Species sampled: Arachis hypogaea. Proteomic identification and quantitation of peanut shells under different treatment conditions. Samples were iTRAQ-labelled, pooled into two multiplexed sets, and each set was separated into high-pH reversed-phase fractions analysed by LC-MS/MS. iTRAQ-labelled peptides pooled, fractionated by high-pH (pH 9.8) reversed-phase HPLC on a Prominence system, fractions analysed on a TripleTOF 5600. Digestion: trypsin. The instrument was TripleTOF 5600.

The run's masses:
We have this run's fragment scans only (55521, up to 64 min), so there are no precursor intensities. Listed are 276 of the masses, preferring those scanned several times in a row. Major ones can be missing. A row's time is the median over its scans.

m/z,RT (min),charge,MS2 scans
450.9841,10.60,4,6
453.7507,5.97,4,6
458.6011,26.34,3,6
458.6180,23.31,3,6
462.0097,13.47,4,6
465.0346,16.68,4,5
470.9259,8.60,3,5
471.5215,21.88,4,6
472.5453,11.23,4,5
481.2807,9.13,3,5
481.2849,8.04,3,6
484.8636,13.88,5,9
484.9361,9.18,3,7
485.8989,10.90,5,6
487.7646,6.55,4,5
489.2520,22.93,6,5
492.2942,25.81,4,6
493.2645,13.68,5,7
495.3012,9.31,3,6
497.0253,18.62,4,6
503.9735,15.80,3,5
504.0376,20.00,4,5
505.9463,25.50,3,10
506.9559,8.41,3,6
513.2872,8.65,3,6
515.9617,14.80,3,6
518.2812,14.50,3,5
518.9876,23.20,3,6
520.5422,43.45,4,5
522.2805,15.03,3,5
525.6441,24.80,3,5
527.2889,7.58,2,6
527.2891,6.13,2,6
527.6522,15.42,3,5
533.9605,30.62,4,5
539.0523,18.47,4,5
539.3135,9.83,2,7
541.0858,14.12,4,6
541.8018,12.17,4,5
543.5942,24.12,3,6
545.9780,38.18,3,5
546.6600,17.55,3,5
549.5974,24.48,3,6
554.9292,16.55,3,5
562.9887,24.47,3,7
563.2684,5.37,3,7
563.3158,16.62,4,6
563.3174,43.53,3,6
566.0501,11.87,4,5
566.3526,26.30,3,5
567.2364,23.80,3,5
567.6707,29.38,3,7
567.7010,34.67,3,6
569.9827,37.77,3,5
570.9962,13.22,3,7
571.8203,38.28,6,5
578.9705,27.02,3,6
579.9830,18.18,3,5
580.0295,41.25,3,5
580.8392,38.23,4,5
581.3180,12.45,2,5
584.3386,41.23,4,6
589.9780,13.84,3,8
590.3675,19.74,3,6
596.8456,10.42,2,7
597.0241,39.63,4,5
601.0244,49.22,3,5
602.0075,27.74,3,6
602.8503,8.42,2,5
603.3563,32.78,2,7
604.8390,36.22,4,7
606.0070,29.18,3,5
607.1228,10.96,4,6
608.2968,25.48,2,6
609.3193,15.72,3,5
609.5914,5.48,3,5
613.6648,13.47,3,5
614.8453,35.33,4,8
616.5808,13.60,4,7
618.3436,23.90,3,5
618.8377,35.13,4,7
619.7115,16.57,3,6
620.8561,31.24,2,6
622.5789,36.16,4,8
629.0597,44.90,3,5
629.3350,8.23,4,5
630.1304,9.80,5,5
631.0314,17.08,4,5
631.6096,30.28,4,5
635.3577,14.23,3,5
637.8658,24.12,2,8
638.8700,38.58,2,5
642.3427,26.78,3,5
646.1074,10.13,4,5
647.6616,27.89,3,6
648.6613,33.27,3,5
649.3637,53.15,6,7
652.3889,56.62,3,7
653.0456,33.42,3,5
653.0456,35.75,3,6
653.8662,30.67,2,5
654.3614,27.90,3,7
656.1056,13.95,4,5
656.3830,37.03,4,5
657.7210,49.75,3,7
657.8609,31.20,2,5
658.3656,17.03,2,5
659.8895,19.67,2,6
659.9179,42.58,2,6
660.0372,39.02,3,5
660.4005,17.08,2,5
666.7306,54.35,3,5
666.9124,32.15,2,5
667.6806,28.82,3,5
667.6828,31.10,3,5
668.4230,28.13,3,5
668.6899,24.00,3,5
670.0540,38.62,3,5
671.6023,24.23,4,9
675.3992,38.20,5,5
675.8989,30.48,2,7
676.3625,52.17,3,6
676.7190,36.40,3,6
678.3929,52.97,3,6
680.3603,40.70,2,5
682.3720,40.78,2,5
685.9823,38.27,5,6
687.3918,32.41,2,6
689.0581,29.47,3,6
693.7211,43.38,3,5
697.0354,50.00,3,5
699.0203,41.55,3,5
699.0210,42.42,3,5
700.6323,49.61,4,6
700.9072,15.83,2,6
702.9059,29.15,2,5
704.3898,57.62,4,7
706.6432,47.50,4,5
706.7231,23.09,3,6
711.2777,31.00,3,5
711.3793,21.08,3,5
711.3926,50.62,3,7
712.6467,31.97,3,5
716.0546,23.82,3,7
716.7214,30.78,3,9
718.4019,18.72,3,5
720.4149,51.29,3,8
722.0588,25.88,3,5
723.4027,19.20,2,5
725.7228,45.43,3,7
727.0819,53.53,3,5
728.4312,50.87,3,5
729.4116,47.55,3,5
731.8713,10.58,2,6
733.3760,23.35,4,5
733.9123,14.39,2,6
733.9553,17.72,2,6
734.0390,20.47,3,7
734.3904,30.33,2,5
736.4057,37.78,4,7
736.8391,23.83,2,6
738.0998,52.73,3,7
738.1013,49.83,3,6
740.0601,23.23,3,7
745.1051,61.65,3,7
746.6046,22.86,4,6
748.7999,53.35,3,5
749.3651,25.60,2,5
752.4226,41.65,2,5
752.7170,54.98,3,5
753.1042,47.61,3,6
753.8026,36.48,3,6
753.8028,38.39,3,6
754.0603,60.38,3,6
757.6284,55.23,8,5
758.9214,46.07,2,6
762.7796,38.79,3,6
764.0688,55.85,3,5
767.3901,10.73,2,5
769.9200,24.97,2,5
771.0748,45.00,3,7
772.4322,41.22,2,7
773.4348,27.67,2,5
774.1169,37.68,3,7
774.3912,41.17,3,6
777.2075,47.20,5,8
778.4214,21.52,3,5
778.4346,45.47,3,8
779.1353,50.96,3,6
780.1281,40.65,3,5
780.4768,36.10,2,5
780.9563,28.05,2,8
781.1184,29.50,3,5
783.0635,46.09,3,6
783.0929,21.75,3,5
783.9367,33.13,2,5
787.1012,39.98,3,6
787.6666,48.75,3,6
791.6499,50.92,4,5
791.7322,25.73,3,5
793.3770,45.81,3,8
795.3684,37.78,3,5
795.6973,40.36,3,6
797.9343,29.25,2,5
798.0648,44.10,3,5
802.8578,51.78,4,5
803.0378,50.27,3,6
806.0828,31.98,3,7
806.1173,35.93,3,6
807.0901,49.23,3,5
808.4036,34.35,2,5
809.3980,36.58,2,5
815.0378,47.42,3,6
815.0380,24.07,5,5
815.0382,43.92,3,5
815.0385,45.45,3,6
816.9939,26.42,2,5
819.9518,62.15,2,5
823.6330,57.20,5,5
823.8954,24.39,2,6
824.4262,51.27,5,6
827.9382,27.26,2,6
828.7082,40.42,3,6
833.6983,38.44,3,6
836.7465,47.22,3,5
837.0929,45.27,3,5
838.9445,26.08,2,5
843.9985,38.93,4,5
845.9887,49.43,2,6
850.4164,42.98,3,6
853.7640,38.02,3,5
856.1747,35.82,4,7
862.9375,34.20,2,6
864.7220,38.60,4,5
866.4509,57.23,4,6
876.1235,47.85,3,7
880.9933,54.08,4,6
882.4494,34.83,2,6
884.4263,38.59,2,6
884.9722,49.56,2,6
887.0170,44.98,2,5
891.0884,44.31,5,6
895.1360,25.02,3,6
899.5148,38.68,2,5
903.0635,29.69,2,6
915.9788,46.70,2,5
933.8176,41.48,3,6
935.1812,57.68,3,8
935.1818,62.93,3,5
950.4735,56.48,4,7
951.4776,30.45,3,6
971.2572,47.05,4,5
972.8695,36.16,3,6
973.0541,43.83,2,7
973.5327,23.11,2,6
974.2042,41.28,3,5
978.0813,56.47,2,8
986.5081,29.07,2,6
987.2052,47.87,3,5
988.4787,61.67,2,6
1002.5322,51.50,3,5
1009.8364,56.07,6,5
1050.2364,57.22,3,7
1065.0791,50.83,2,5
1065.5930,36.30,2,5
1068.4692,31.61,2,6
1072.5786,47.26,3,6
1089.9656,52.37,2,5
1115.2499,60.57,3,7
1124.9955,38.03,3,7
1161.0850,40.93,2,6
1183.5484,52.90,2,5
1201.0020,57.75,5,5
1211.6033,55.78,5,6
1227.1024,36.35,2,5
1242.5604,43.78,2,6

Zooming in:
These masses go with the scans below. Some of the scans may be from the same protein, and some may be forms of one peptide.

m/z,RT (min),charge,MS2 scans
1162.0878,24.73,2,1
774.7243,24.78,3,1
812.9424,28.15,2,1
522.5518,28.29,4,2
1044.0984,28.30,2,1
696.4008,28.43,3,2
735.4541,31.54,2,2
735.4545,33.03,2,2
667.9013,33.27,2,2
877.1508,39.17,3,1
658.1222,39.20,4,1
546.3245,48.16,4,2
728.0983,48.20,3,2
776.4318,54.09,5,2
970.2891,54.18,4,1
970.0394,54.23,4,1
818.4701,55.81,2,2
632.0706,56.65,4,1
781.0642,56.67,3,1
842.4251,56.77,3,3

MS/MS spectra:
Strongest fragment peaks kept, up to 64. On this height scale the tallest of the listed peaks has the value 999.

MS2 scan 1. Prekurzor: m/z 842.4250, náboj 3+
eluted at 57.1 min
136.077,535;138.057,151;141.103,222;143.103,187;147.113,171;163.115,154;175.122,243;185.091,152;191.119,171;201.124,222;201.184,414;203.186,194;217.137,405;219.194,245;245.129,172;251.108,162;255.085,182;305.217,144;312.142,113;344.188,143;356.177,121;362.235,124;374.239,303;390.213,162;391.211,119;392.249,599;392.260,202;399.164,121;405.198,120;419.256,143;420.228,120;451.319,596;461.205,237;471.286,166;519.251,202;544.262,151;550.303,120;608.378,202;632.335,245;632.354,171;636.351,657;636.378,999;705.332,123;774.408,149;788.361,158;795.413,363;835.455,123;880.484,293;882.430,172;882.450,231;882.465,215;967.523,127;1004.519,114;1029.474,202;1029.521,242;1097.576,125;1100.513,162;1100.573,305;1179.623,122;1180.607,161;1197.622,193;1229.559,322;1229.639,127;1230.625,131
Peak assignments: {"b3+": 636.378, "b1+": 392.249, "Imm-Y": 136.077, "y6+": 795.413, "y10+": 1229.559, "b5+": 880.484, "y5+": 632.335, "y1+": 175.122, "y8+": 1029.521, "int PFSE": 461.205, "y4+": 519.251, "a3+": 608.378, "b8+": 1197.622, "y7+": 882.430, "b2-H2O+": 471.286, "y3+": 390.213, "cleaved tag": 305.217, "b6+": 967.523, "int PFPFSE": 705.332, "b8-H2O+": 1179.623}
What it could be:
1) [+304.2054]-SPFPFSETVEAFSYLETNR (firm, 99%)

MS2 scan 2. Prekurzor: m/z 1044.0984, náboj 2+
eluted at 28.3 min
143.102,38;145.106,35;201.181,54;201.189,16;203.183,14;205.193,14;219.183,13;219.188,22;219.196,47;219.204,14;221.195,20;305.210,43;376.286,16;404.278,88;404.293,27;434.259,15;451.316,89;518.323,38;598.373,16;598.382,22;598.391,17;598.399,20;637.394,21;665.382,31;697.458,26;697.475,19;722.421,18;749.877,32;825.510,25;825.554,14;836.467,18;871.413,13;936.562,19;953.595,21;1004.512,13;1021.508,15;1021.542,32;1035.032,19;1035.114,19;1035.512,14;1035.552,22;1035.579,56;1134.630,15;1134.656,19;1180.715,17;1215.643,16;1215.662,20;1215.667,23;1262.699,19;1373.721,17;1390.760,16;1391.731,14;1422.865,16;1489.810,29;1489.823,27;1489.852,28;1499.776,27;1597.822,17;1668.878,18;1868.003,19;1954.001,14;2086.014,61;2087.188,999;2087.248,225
Peak assignments: {"prec+": 2087.188, "y1+": 451.316, "b1+": 404.278, "prec-NH3++": 1035.579, "b2+": 518.323, "b7+": 1021.542, "b3+": 665.382, "b12+": 1489.810, "y3+": 697.458, "y5+": 825.510, "a3+": 637.394, "y6+": 953.595, "b9+": 1262.699, "prec-H2O++": 1035.114, "y6-NH3+": 936.562, "b5+": 836.467, "b4+": 722.421, "y2+": 598.391, "y8+": 1180.715, "b11-NH3+": 1373.721, "b11+": 1390.760, "a1+": 376.286, "b8+": 1134.630, "b7-NH3+": 1004.512}
What it could be:
1) [+304.2054]-VNFGNANLQGAVFK[+304.2054] (firm, 99%)

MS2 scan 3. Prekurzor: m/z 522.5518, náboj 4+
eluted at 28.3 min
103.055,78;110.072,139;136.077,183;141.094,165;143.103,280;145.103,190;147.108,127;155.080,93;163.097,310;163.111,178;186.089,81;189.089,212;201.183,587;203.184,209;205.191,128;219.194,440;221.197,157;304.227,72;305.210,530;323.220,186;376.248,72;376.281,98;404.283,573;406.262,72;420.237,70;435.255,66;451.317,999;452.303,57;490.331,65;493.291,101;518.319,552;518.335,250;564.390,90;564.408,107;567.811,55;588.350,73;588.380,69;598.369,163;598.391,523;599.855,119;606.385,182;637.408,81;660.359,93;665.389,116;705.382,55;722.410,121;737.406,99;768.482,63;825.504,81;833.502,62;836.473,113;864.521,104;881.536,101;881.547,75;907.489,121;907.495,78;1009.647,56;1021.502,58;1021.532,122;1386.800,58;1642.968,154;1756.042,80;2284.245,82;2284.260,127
Same neutral mass as scan 2, at another charge and at about the same time. Recurring here: that scan's b2+, b3+, b4+, b5+, b7+, y1+, y2+ and y5+.
Peak assignments: {"y1+": 451.317, "b1+": 404.283, "b2+": 518.319, "cleaved tag": 305.210, "y2+": 598.391, "b7+": 1021.532, "b4+": 722.410, "b3+": 665.389, "b5+": 836.473, "a1+": 376.281, "y5+": 825.504, "a3+": 637.408, "b6+": 907.495, "a2+": 490.331, "y4+": 768.482, "b4-NH3+": 705.382}
What it could be:
1) [+304.2054]-VNFGNANLQGAVFK[+304.2054] (firm, 99%)

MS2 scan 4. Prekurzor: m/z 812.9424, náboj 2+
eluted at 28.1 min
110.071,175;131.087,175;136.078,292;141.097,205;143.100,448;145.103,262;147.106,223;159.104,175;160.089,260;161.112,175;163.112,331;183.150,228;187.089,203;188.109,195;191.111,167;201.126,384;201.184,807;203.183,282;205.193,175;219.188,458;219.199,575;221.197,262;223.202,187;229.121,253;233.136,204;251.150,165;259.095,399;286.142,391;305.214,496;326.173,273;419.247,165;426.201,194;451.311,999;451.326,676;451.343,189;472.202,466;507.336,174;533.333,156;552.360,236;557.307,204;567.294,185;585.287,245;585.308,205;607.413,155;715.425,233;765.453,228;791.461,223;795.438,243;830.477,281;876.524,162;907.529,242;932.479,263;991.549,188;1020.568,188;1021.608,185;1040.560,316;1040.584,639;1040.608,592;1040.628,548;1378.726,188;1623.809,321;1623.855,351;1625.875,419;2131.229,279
Peak assignments: {"y1+": 451.311, "y6+": 1040.584, "cleaved tag": 305.214, "b5+": 472.202, "b3+": 286.142, "a2+": 201.126, "Imm-Y": 136.078, "int DLP": 326.173, "b2+": 229.121, "b6+": 585.287, "b8+": 795.438, "y2+": 552.360, "y3+": 715.425, "y10-H2O+": 1378.726}
What it could be:
1) DLGADLPIDYTK[+304.2054] (firm, 99%)

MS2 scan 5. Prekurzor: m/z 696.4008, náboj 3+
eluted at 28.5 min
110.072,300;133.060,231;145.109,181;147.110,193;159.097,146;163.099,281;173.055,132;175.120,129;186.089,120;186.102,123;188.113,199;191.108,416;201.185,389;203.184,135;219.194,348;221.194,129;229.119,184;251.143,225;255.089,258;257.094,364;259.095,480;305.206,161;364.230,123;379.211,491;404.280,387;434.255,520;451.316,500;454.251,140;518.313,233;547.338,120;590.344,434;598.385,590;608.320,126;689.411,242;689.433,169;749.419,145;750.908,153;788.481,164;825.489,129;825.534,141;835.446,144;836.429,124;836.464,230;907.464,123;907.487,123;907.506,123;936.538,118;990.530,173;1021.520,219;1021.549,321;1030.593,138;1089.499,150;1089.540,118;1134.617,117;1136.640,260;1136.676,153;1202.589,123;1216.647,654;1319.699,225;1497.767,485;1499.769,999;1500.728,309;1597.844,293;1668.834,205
The same neutral mass as scan 2, at another charge and at about the same time. The peaks in common include that scan's b1+, b8+, y1+ and y2+.
Peak assignments: {"y2+": 598.385, "y1+": 451.316, "b1+": 404.280, "b10+": 1319.699, "b6+": 907.487, "y6-NH3+": 936.538, "b8+": 1134.617}
What it could be:
1) [+304.2054]-VNFGNANLQGAVFK[+304.2054] (firm, 99%)

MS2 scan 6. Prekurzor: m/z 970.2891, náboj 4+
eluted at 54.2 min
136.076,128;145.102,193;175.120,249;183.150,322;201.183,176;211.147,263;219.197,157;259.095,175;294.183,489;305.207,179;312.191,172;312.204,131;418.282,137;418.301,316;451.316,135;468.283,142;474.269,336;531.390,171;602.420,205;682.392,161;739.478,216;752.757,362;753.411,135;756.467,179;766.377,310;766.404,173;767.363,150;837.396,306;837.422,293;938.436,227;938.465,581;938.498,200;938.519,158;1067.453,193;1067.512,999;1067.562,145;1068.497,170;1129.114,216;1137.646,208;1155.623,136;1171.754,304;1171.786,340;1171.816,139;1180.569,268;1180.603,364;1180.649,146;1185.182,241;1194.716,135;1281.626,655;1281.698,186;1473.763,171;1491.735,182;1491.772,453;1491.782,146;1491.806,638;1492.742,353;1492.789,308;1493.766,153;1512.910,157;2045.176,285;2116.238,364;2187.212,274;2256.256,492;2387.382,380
Peak assignments: {"y9+": 1067.512, "y11+": 1281.626, "y8+": 938.465, "b16-H2O+": 2256.256, "int PLT-H2O": 294.183, "y13+": 1491.772, "b17+": 2387.382, "b14+": 2116.238, "b5+": 1171.786, "y4+": 474.269, "int LP-CO": 183.150, "b1+": 418.301, "y6+": 766.377, "y7+": 837.422, "b13+": 2045.176, "b15+": 2187.212, "y10+": 1180.569, "int LP": 211.147, "y1+": 175.120, "b17-H2O++": 1185.182, "b16-NH3++": 1129.114, "b4+": 739.478, "b16++": 1137.646, "b3+": 602.420, "b8++": 756.467, "int PLT": 312.191, "b2+": 531.390, "y13-H2O+": 1473.763, "b13+++": 682.392, "Imm-Y": 136.076}
What it could be:
1) [+304.2054]-LLAHK[+304.2054]PQN[+0.9840]LSFGEAASLPLTIETAYEGLER (fair, 80%)
2) [+304.2054]-LLAHK[+304.2054]PQ[+0.9840]NLSFGEAASLPLTIETAYEGLER (speculative, 15%)
The site of the modification is ambiguous.

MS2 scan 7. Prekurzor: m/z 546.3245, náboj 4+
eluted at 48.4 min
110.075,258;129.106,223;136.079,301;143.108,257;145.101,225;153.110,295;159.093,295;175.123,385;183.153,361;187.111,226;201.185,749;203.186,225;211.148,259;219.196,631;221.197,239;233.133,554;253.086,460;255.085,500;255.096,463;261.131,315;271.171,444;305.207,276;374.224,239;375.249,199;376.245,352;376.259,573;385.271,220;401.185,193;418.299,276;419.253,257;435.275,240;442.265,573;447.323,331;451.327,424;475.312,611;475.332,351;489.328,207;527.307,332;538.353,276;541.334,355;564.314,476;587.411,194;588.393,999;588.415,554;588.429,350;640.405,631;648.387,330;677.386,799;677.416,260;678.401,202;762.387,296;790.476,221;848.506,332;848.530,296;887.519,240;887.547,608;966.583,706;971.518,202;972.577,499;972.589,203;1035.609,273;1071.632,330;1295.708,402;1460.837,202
Peak assignments: {"y5+": 677.386, "b3+": 966.583, "y7+": 887.547, "y4+": 564.314, "y2-NH3+": 271.171, "b4++": 527.307, "b6++": 648.387, "b4-H2O+": 1035.609, "b1+": 419.253, "y3+": 435.275, "y6+": 790.476}
What it could be:
1) [+304.2054]-NK[+304.2054]DSLEPLLEFLR (firm, 99%)

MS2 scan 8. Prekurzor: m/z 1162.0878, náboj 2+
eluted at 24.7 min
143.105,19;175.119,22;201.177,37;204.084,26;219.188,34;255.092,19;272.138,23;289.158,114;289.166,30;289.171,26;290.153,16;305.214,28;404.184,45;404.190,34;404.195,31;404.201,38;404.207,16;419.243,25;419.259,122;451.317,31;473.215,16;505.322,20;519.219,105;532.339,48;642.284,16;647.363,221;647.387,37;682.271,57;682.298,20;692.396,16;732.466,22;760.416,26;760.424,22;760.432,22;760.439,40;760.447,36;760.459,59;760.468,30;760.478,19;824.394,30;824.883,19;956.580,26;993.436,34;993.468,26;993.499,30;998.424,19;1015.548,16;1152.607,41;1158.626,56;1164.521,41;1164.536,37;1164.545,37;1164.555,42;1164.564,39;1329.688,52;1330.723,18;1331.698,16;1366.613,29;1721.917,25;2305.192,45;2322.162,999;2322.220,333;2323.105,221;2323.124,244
Peak assignments: {"prec+": 2322.162, "b3+": 647.363, "b1+": 419.259, "y4+": 519.219, "y5+": 682.271, "b8+": 1158.626, "b10+": 1329.688, "b2+": 532.339, "y10+": 1164.521, "b4+": 760.447, "y3+": 404.190, "y2+": 289.166, "y12+": 1366.613, "cleaved tag": 305.214, "b6+": 956.580, "y8+": 993.468, "y2-NH3+": 272.138, "y1+": 175.119}
What it could be:
1) [+304.2054]-NIDLPVSDGNPTIYN[+0.9840]DNR via the M+1 peak (good, 90%)

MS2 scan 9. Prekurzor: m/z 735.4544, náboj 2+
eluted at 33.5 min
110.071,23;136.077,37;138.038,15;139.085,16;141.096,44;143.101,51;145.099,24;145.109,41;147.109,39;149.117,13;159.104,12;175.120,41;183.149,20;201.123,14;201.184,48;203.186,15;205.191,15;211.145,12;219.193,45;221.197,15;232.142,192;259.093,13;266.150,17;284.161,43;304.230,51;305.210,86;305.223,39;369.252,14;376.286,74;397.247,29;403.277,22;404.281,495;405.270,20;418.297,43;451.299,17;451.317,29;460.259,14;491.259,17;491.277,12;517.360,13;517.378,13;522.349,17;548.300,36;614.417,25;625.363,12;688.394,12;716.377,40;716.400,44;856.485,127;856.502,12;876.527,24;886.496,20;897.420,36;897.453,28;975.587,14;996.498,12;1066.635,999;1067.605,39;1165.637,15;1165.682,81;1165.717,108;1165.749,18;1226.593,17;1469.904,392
Peak assignments: {"y10+": 1066.635, "b1+": 404.281, "prec+": 1469.904, "y2+": 232.142, "y8+": 856.485, "a1+": 376.286, "int PSV": 284.161, "y1+": 175.120, "int IPSV": 397.247, "b3+": 614.417, "int PI-CO": 183.149, "int PSV-H2O": 266.150, "y4+": 460.259, "int PI": 211.145, "int PSVILN[+0.9840]": 625.363}
What it could be:
1) [+304.2054]-VPIPSVILN[+0.9840]GR (good, 90%)

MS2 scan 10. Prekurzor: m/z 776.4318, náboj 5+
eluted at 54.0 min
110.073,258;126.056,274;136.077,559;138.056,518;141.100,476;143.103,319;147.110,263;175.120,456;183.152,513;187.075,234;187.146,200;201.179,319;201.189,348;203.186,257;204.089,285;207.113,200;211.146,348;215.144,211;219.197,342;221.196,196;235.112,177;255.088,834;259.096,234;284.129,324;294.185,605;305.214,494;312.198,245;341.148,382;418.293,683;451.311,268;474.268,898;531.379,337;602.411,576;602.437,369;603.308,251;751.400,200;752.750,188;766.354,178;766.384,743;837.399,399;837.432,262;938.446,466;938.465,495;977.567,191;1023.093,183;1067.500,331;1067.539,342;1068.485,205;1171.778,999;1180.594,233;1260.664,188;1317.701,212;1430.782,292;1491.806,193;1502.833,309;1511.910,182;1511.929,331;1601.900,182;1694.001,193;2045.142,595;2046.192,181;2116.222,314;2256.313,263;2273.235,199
Peak assignments: {"b5+": 1171.778, "y4+": 474.268, "y6+": 766.384, "b1+": 418.293, "b13+": 2045.142, "b3+": 602.411, "Imm-Y": 136.077, "y8+": 938.465, "cleaved tag": 305.214, "y1+": 175.120, "y7+": 837.399, "int PQN[+0.9840]": 341.148, "int LP": 211.146, "b2+": 531.379, "y9+": 1067.500, "b14+": 2116.222, "y15-H2O++": 837.432, "Imm-H": 110.073, "y5+": 603.308, "y10+": 1180.594, "b10-H2O+": 1694.001, "b13++": 1023.093, "b8+": 1511.910}
What it could be:
1) [+304.2054]-LLAHK[+304.2054]PQN[+0.9840]LSFGEAASLPLTIETAYEGLER (fair, 80%)
2) [+304.2054]-LLAHK[+304.2054]PQ[+0.9840]NLSFGEAASLPLTIETAYEGLER (speculative, 15%)
The site of the modification is ambiguous.

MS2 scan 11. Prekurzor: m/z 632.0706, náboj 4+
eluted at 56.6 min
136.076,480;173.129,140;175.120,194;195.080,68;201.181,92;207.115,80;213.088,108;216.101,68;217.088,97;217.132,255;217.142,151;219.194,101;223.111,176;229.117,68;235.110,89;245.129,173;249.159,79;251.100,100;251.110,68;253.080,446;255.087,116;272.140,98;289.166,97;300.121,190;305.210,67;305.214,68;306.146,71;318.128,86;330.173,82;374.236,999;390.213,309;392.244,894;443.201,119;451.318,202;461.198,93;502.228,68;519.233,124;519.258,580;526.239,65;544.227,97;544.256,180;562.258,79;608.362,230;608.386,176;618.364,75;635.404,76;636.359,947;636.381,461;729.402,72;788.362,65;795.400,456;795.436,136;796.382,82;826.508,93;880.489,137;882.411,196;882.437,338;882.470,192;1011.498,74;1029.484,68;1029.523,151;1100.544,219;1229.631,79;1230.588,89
The same neutral mass as scan 1, in a different charge state and at about the same time. The peaks in common include scan 1's b1+, b5+, y1+, y3+, y4+, y6+ and y7+.
Peak assignments: {"b3+": 636.359, "b1+": 392.244, "y4+": 519.258, "Imm-Y": 136.076, "y6+": 795.400, "y7+": 882.437, "y3+": 390.213, "a3+": 608.362, "y9+": 1100.544, "y1+": 175.120, "int PF": 245.129, "b5+": 880.489, "y2-NH3+": 272.140, "y2+": 289.166, "int FS": 235.110, "int FS-CO": 207.115, "int PFSET": 562.258, "b3-H2O+": 618.364, "y8-H2O+": 1011.498, "int AFS": 306.146, "int TN": 216.101, "y8+": 1029.484, "cleaved tag": 305.214, "y4-NH3+": 502.228}
What it could be:
1) [+304.2054]-SPFPFSETVEAFSYLETNR (firm, 99%)

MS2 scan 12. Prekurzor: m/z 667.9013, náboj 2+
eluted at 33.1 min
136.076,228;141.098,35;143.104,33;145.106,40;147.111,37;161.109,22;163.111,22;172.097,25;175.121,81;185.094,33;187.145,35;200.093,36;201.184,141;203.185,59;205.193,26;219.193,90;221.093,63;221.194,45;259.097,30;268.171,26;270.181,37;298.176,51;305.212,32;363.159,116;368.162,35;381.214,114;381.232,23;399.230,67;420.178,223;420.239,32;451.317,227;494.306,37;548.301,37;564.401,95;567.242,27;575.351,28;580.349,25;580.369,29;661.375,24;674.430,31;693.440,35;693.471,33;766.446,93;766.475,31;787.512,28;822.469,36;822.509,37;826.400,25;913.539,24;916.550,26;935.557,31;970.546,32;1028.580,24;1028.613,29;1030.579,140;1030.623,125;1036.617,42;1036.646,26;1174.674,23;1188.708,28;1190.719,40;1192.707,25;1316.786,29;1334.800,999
Peak assignments: {"prec+": 1334.800, "y1+": 175.121, "b2+": 548.301, "cleaved tag": 305.212, "y6+": 674.430, "y5+": 575.351, "y7+": 787.512, "y8+": 916.550, "b3+": 661.375}
What it could be:
1) [+304.2054]-NELVSLLSR (good, 90%)

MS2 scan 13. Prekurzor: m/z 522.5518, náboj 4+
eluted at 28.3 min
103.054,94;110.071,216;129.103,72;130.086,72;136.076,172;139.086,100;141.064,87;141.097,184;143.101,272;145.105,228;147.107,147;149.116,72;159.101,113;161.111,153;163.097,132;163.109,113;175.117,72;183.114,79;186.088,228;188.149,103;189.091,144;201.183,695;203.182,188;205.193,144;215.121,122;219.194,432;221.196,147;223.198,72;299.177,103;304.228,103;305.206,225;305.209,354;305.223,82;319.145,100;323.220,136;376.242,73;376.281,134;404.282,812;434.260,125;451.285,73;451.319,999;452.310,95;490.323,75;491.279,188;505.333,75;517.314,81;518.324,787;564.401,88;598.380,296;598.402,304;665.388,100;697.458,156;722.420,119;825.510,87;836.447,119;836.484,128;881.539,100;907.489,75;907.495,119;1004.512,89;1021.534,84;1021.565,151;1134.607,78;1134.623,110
Same precursor as scan 3 and at about the same time. The peaks in common include that scan's b2+, b3+, b4+, b6+, b7+, y1+, y2+ and y5+.
Peak assignments: {"y1+": 451.319, "b1+": 404.282, "b2+": 518.324, "y2+": 598.380, "y3+": 697.458, "a1+": 376.281, "b5+": 836.447, "b6+": 907.495, "b4+": 722.420, "b8+": 1134.623, "b3+": 665.388, "b7-NH3+": 1004.512, "y5+": 825.510, "b7+": 1021.534, "a2+": 490.323, "y4-NH3++": 376.242}
What it could be:
1) [+304.2054]-VNFGNANLQGAVFK[+304.2054] (firm, 99%)

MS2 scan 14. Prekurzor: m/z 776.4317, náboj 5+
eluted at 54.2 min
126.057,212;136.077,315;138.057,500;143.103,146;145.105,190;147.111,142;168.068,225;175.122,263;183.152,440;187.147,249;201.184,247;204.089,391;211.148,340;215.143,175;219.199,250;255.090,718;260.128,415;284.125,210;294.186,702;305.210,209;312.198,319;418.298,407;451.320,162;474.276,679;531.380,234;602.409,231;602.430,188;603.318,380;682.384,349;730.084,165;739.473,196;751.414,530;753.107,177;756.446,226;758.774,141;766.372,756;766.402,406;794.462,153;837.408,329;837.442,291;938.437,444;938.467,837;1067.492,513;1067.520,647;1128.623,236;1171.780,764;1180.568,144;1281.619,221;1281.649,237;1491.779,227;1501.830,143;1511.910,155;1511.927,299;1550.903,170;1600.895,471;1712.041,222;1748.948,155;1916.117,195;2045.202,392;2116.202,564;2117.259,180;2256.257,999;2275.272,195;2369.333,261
Peak assignments: {"b16-H2O+": 2256.257, "y8+": 938.467, "b5+": 1171.780, "y6+": 766.372, "y4+": 474.276, "b14+": 2116.202, "y9+": 1067.492, "b1+": 418.298, "b13+": 2045.202, "y5+": 603.318, "b13+++": 682.384, "y7+": 837.408, "Imm-Y": 136.077, "y15-H2O++": 837.442, "y1+": 175.122, "b17-H2O+": 2369.333, "b16-H2O++": 1128.623, "b2+": 531.380, "b3+": 602.409, "y13+": 1491.779, "b10+": 1712.041, "y11+": 1281.619, "cleaved tag": 305.210, "b4+": 739.473, "b12+": 1916.117, "b8+": 1511.910, "y10+": 1180.568, "b16+++": 758.774}
What it could be:
1) [+304.2054]-LLAHK[+304.2054]PQN[+0.9840]LSFGEAASLPLTIETAYEGLER (fair, 75%)
2) [+304.2054]-LLAHK[+304.2054]PQ[+0.9840]NLSFGEAASLPLTIETAYEGLER (speculative, 15%)
The site of the modification is ambiguous.

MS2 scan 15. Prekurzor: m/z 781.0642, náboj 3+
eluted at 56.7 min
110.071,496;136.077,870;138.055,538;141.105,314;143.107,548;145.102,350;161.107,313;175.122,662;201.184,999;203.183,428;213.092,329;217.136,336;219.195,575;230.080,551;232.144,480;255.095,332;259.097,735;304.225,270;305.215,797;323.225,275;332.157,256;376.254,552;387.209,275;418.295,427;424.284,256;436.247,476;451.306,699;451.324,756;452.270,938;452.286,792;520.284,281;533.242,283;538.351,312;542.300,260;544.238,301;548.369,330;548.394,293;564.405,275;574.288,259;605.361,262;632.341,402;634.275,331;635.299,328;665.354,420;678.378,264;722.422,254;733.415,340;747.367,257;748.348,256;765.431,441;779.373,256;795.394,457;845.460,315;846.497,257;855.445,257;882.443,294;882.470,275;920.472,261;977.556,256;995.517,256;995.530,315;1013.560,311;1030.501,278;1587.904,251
Relative to scan 1, the neutral mass is about 184.08 Da lighter. Recurring here: that scan's y1+, y5+ and y7+. Shifted by that mass: that scan's b3+ to 452.286 (b1+ here).
Peak assignments: {"Imm-Y": 136.077, "cleaved tag": 305.215, "b1+": 452.286, "y1+": 175.122, "y6+": 795.394, "b4-H2O+": 765.431, "y5+": 632.341, "y7+": 882.443, "a1+": 424.284, "b6-H2O+": 995.517}
What it could be:
1) [+304.2054]-FPFSETVEAFSYLETNR (fair, 75%)
2) something unlisted (speculative, 25%)

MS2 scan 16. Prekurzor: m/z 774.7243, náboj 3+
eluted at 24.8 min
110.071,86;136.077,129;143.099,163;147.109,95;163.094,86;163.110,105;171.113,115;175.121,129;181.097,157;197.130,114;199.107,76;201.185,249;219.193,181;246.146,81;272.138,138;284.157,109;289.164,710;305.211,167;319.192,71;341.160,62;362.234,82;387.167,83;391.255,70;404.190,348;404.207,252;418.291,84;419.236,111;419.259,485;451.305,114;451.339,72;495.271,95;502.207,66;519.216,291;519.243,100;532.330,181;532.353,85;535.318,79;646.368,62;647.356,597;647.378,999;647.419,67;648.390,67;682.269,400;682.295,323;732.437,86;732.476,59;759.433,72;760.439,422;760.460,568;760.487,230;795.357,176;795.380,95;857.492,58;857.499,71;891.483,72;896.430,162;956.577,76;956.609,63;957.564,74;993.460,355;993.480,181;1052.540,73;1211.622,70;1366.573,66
Peak assignments: {"y2+": 289.164, "b3+": 647.356, "b4+": 760.460, "b1+": 419.259, "y5+": 682.269, "y8+": 993.460, "y3+": 404.190, "y4+": 519.216, "b2+": 532.330, "y6+": 795.357, "cleaved tag": 305.211, "int PT-H2O": 181.097, "y2-NH3+": 272.138, "y1+": 175.121, "Imm-Y": 136.077, "int PT-CO": 171.113, "int PV": 197.130, "y3-NH3+": 387.167, "b6+": 956.577, "int PT": 199.107, "b5+": 857.499, "a1+": 391.255, "y12+": 1366.573}
What it could be:
1) [+304.2054]-NIDLPVSDGNPTIYN[+0.9840]DNR (firm, 99%)

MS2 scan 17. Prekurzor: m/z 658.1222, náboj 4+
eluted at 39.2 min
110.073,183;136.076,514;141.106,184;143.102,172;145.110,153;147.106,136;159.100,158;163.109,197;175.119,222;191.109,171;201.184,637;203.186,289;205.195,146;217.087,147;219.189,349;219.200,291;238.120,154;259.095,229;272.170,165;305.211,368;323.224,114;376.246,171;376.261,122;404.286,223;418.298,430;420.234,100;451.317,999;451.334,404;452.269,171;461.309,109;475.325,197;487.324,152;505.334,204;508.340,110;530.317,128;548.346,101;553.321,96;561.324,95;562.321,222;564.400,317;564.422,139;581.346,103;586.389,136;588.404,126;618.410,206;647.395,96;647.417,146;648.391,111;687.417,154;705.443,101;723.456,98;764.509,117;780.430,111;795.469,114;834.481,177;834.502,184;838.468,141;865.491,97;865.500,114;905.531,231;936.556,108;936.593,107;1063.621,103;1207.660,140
Peak assignments: {"y1+": 451.317, "b1+": 418.298, "cleaved tag": 305.211, "y2+": 564.400, "b6+": 905.531, "b3+": 618.410, "b2+": 505.334, "b5+": 834.481, "b2-H2O+": 487.324, "b9+": 1207.660, "y4+": 764.509, "b4+": 705.443}
What it could be:
1) [+304.2054]-ISLSEATSNFGQASPASILK[+304.2054] (firm, 99%)

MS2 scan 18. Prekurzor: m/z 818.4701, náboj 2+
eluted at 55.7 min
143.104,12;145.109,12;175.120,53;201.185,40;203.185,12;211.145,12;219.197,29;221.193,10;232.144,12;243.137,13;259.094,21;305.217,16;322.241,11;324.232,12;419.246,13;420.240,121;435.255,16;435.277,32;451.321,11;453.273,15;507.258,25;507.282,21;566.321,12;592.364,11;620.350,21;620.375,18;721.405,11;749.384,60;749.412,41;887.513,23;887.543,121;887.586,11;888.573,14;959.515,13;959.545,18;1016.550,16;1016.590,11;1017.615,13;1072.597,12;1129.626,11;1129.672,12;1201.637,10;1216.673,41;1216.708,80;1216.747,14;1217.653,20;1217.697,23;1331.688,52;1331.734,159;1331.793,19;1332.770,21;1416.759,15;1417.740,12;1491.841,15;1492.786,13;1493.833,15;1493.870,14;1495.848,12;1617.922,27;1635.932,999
Against scan 7, the neutral mass is about 546.34 Da lighter. The peaks in common include scan 7's y3+ and y7+. Shifted by that mass: scan 7's b3+ to 420.240 (b1+ here).
Peak assignments: {"prec+": 1635.932, "b1+": 420.240, "y7+": 887.543, "y10+": 1216.708, "y1+": 175.120, "b4+": 749.412, "y3+": 435.277, "b2+": 507.282, "b3+": 620.350, "b6+": 959.545, "cleaved tag": 305.217, "int LEPL": 453.273, "y9+": 1129.672, "int PLL": 324.232, "a3+": 592.364, "a4+": 721.405, "y8+": 1016.590}
What it could be:
1) [+304.2054]-DSLEPLLEFLR (firm, 99%)

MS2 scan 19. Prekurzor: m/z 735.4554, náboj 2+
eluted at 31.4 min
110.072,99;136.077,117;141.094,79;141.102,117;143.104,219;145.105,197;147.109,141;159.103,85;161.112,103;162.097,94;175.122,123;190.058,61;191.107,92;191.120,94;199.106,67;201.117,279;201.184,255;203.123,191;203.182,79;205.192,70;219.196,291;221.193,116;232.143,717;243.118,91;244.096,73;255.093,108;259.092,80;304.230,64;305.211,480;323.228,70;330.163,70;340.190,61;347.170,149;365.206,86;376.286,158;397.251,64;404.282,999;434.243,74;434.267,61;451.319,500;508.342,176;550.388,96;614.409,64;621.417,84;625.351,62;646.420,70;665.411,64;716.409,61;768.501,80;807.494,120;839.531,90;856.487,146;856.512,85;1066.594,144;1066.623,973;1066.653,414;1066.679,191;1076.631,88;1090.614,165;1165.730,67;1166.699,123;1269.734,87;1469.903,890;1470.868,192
Same precursor as scan 9, but 2 min earlier. Recurring here: that scan's b1+, b3+, y1+, y2+, y8+ and y10+.
Peak assignments: {"b1+": 404.282, "y10+": 1066.623, "prec+": 1469.903, "y2+": 232.143, "cleaved tag": 305.211, "a1+": 376.286, "y3+": 347.170, "y8+": 856.487, "y1+": 175.122, "b3+": 614.409}
What it could be:
1) [+304.2054]-VPIPSVILN[+0.9840]GR (firm, 99%)

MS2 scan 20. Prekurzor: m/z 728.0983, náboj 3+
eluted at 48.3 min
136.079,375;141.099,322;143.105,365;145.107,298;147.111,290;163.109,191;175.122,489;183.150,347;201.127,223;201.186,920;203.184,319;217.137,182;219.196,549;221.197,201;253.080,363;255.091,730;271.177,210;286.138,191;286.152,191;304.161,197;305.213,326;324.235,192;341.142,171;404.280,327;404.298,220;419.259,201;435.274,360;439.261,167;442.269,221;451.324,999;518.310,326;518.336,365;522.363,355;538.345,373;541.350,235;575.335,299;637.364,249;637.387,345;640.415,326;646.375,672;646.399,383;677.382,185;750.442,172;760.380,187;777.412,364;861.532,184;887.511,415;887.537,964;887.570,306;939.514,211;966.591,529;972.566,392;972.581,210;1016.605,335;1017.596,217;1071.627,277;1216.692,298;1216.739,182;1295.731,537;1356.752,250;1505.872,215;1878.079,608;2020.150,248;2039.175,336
The same neutral mass as scan 7, at another charge and at about the same time. Recurring here: that scan's b1+, b3+, y3+ and y7+.
Peak assignments: {"y7+": 887.537, "b11-NH3+": 1878.079, "b6+": 1295.731, "b3+": 966.591, "y1+": 175.122, "y3+": 435.274, "cleaved tag": 305.213, "b4-H2O++": 518.310, "b5-NH3++": 575.335, "y10+": 1216.692, "b8+": 1505.872, "b11-NH3++": 939.514, "y2-NH3+": 271.177, "b1+": 419.259}
What it could be:
1) [+304.2054]-NK[+304.2054]DSLEPLLEFLR (firm, 99%)

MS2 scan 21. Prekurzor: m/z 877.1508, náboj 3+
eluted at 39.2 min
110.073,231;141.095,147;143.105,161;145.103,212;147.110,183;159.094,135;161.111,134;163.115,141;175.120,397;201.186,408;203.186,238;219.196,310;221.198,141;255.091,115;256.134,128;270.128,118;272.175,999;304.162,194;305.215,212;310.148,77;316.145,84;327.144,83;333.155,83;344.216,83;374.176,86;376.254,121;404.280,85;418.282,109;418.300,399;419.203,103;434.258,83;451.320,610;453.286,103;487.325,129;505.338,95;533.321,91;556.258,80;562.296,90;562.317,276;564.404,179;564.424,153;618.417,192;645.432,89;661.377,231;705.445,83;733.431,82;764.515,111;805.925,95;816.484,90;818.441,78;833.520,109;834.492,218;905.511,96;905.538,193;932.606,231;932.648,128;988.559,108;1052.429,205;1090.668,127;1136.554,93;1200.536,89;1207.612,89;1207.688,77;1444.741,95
Same neutral mass as scan 17, in a different charge state and at about the same time. The peaks in common include scan 17's b2+, b3+, b4+, b5+, b6+, y1+, y2+ and y4+.
Peak assignments: {"y1+": 451.320, "b1+": 418.300, "y6+": 932.606, "b5+": 834.492, "cleaved tag": 305.215, "b3+": 618.417, "y2+": 564.404, "b2-H2O+": 487.325, "y8+": 1090.668, "y4+": 764.515, "y5++": 418.282, "b7-H2O+": 988.559, "b6+": 905.511, "b2+": 505.338, "b5-H2O+": 816.484, "int FGQ": 333.155, "b4+": 705.445}
What it could be:
1) [+304.2054]-ISLSEATSNFGQASPASILK[+304.2054] (good, 90%)

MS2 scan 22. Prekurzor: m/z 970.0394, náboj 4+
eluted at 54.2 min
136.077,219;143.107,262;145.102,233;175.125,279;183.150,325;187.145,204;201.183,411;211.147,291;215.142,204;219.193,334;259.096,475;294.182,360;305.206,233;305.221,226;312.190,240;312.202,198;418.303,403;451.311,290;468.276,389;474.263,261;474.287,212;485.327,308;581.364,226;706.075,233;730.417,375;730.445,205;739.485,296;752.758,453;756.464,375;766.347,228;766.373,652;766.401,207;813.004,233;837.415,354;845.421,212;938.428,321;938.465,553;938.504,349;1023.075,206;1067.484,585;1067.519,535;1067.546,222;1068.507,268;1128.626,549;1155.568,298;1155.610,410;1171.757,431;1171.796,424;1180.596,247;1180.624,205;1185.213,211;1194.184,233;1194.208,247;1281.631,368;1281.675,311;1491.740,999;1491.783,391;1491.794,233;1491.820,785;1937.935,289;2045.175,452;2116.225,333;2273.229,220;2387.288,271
Peak assignments: {"y6+": 766.373, "y9+": 1067.484, "y8+": 938.465, "b16-NH3++": 1128.626, "b5+": 1171.796, "b1+": 418.303, "y13+": 1491.783, "y11+": 1281.631, "y7+": 837.415, "b4+": 739.485, "y4+": 474.263, "y10+": 1180.596, "Imm-Y": 136.077}
What it could be:
1) [+304.2054]-LLAHK[+304.2054]PQNLSFGEAASLPLTIETAYEGLER (good, 90%)

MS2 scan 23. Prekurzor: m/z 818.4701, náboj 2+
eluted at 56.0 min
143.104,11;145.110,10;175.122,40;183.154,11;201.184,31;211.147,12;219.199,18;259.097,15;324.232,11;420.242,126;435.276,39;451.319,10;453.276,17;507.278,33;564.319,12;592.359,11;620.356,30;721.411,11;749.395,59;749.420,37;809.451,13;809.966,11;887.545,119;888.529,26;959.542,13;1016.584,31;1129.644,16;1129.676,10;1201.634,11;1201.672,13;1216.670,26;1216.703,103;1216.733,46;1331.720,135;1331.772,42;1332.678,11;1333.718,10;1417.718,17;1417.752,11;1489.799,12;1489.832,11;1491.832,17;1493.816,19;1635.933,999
Same precursor as scan 18 and at about the same time. Shared peaks include scan 18's b4+, b6+, y1+, y3+, y7+, y8+, y9+ and y10+.
Peak assignments: {"prec+": 1635.933, "b1+": 420.242, "y7+": 887.545, "y10+": 1216.703, "b4+": 749.395, "y1+": 175.122, "y3+": 435.276, "b2+": 507.278, "y8+": 1016.584, "b3+": 620.356, "int LEPL": 453.276, "b6+": 959.542, "b8+": 1201.672, "y4+": 564.319, "prec-NH3++": 809.966, "a4+": 721.411, "int PLL": 324.232, "a3+": 592.359, "y9+": 1129.676}
What it could be:
1) [+304.2054]-DSLEPLLEFLR (firm, 99%)

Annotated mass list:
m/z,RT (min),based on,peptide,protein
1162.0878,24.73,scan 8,[+304.2054]-NIDLPVSDGNPTIYN[+0.9840]DNR via the M+1 peak,Agenet domain-containing protein (A0A445D6S5)
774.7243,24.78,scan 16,[+304.2054]-NIDLPVSDGNPTIYN[+0.9840]DNR,Agenet domain-containing protein (A0A445D6S5)
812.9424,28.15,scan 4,DLGADLPIDYTK[+304.2054],Enoyl reductase (ER) domain-containing protein (A0A445CUR8)
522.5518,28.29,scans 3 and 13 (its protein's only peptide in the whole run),[+304.2054]-VNFGNANLQGAVFK[+304.2054],Thylakoid lumenal 17.4 kDa protein (A0A445BSA5) (rests on one peptide)
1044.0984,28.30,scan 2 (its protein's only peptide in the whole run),[+304.2054]-VNFGNANLQGAVFK[+304.2054],Thylakoid lumenal 17.4 kDa protein (A0A445BSA5) (rests on one peptide)
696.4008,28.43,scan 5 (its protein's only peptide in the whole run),[+304.2054]-VNFGNANLQGAVFK[+304.2054],Thylakoid lumenal 17.4 kDa protein (A0A445BSA5) (rests on one peptide)
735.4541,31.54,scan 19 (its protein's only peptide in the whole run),[+304.2054]-VPIPSVILN[+0.9840]GR,Catalase (A0A445CCX1) (rests on one peptide)
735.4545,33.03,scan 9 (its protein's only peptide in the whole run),[+304.2054]-VPIPSVILN[+0.9840]GR,Catalase (A0A445CCX1) (rests on one peptide)
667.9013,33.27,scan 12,[+304.2054]-NELVSLLSR,Sucrose synthase (A0A444YIE4)
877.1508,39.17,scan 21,[+304.2054]-ISLSEATSNFGQASPASILK[+304.2054],Agenet domain-containing protein (A0A445D6S5)
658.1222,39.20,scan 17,[+304.2054]-ISLSEATSNFGQASPASILK[+304.2054],Agenet domain-containing protein (A0A445D6S5)
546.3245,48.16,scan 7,[+304.2054]-NK[+304.2054]DSLEPLLEFLR,Sucrose synthase (A0A444YIE4)
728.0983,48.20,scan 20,[+304.2054]-NK[+304.2054]DSLEPLLEFLR,Sucrose synthase (A0A444YIE4)
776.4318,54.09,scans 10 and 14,[+304.2054]-LLAHK[+304.2054]PQN[+0.9840]LSFGEAASLPLTIETAYEGLER (site uncertain),Enoyl reductase (ER) domain-containing protein (A0A445CUR8)
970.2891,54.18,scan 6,[+304.2054]-LLAHK[+304.2054]PQN[+0.9840]LSFGEAASLPLTIETAYEGLER (site uncertain),Enoyl reductase (ER) domain-containing protein (A0A445CUR8)
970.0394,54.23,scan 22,[+304.2054]-LLAHK[+304.2054]PQNLSFGEAASLPLTIETAYEGLER,Enoyl reductase (ER) domain-containing protein (A0A445CUR8)
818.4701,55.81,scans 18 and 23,[+304.2054]-DSLEPLLEFLR,Sucrose synthase (A0A444YIE4)
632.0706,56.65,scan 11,[+304.2054]-SPFPFSETVEAFSYLETNR,Enoyl reductase (ER) domain-containing protein (A0A445CUR8)
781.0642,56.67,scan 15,[+304.2054]-FPFSETVEAFSYLETNR (uncertain),"Enoyl reductase (ER) domain-containing protein (A0A445CUR8), if the peptide is right"
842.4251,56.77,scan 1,[+304.2054]-SPFPFSETVEAFSYLETNR,Enoyl reductase (ER) domain-containing protein (A0A445CUR8)

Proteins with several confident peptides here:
- Scans 1, 4, 6, 10, 11, 14 and 22: 3 peptides of Enoyl reductase (ER) domain-containing protein (Ahy_A06g029967, A0A445CUR8). These scans cover residues 124-153, 202-213 and 289-307 of its 318 residues. Scan 15 may belong here too.
- Scans 7, 12, 18, 20 and 23: 3 peptides of Sucrose synthase (Ahy_B06g080596, A0A444YIE4). These scans cover residues 26-34 and 174-186 of its 813 residues.
- Scans 8, 16, 17 and 21: 2 peptides of Agenet domain-containing protein (Ahy_A05g024579, A0A445D6S5). These scans cover residues 243-260 and 1346-1365 of its 2044 residues.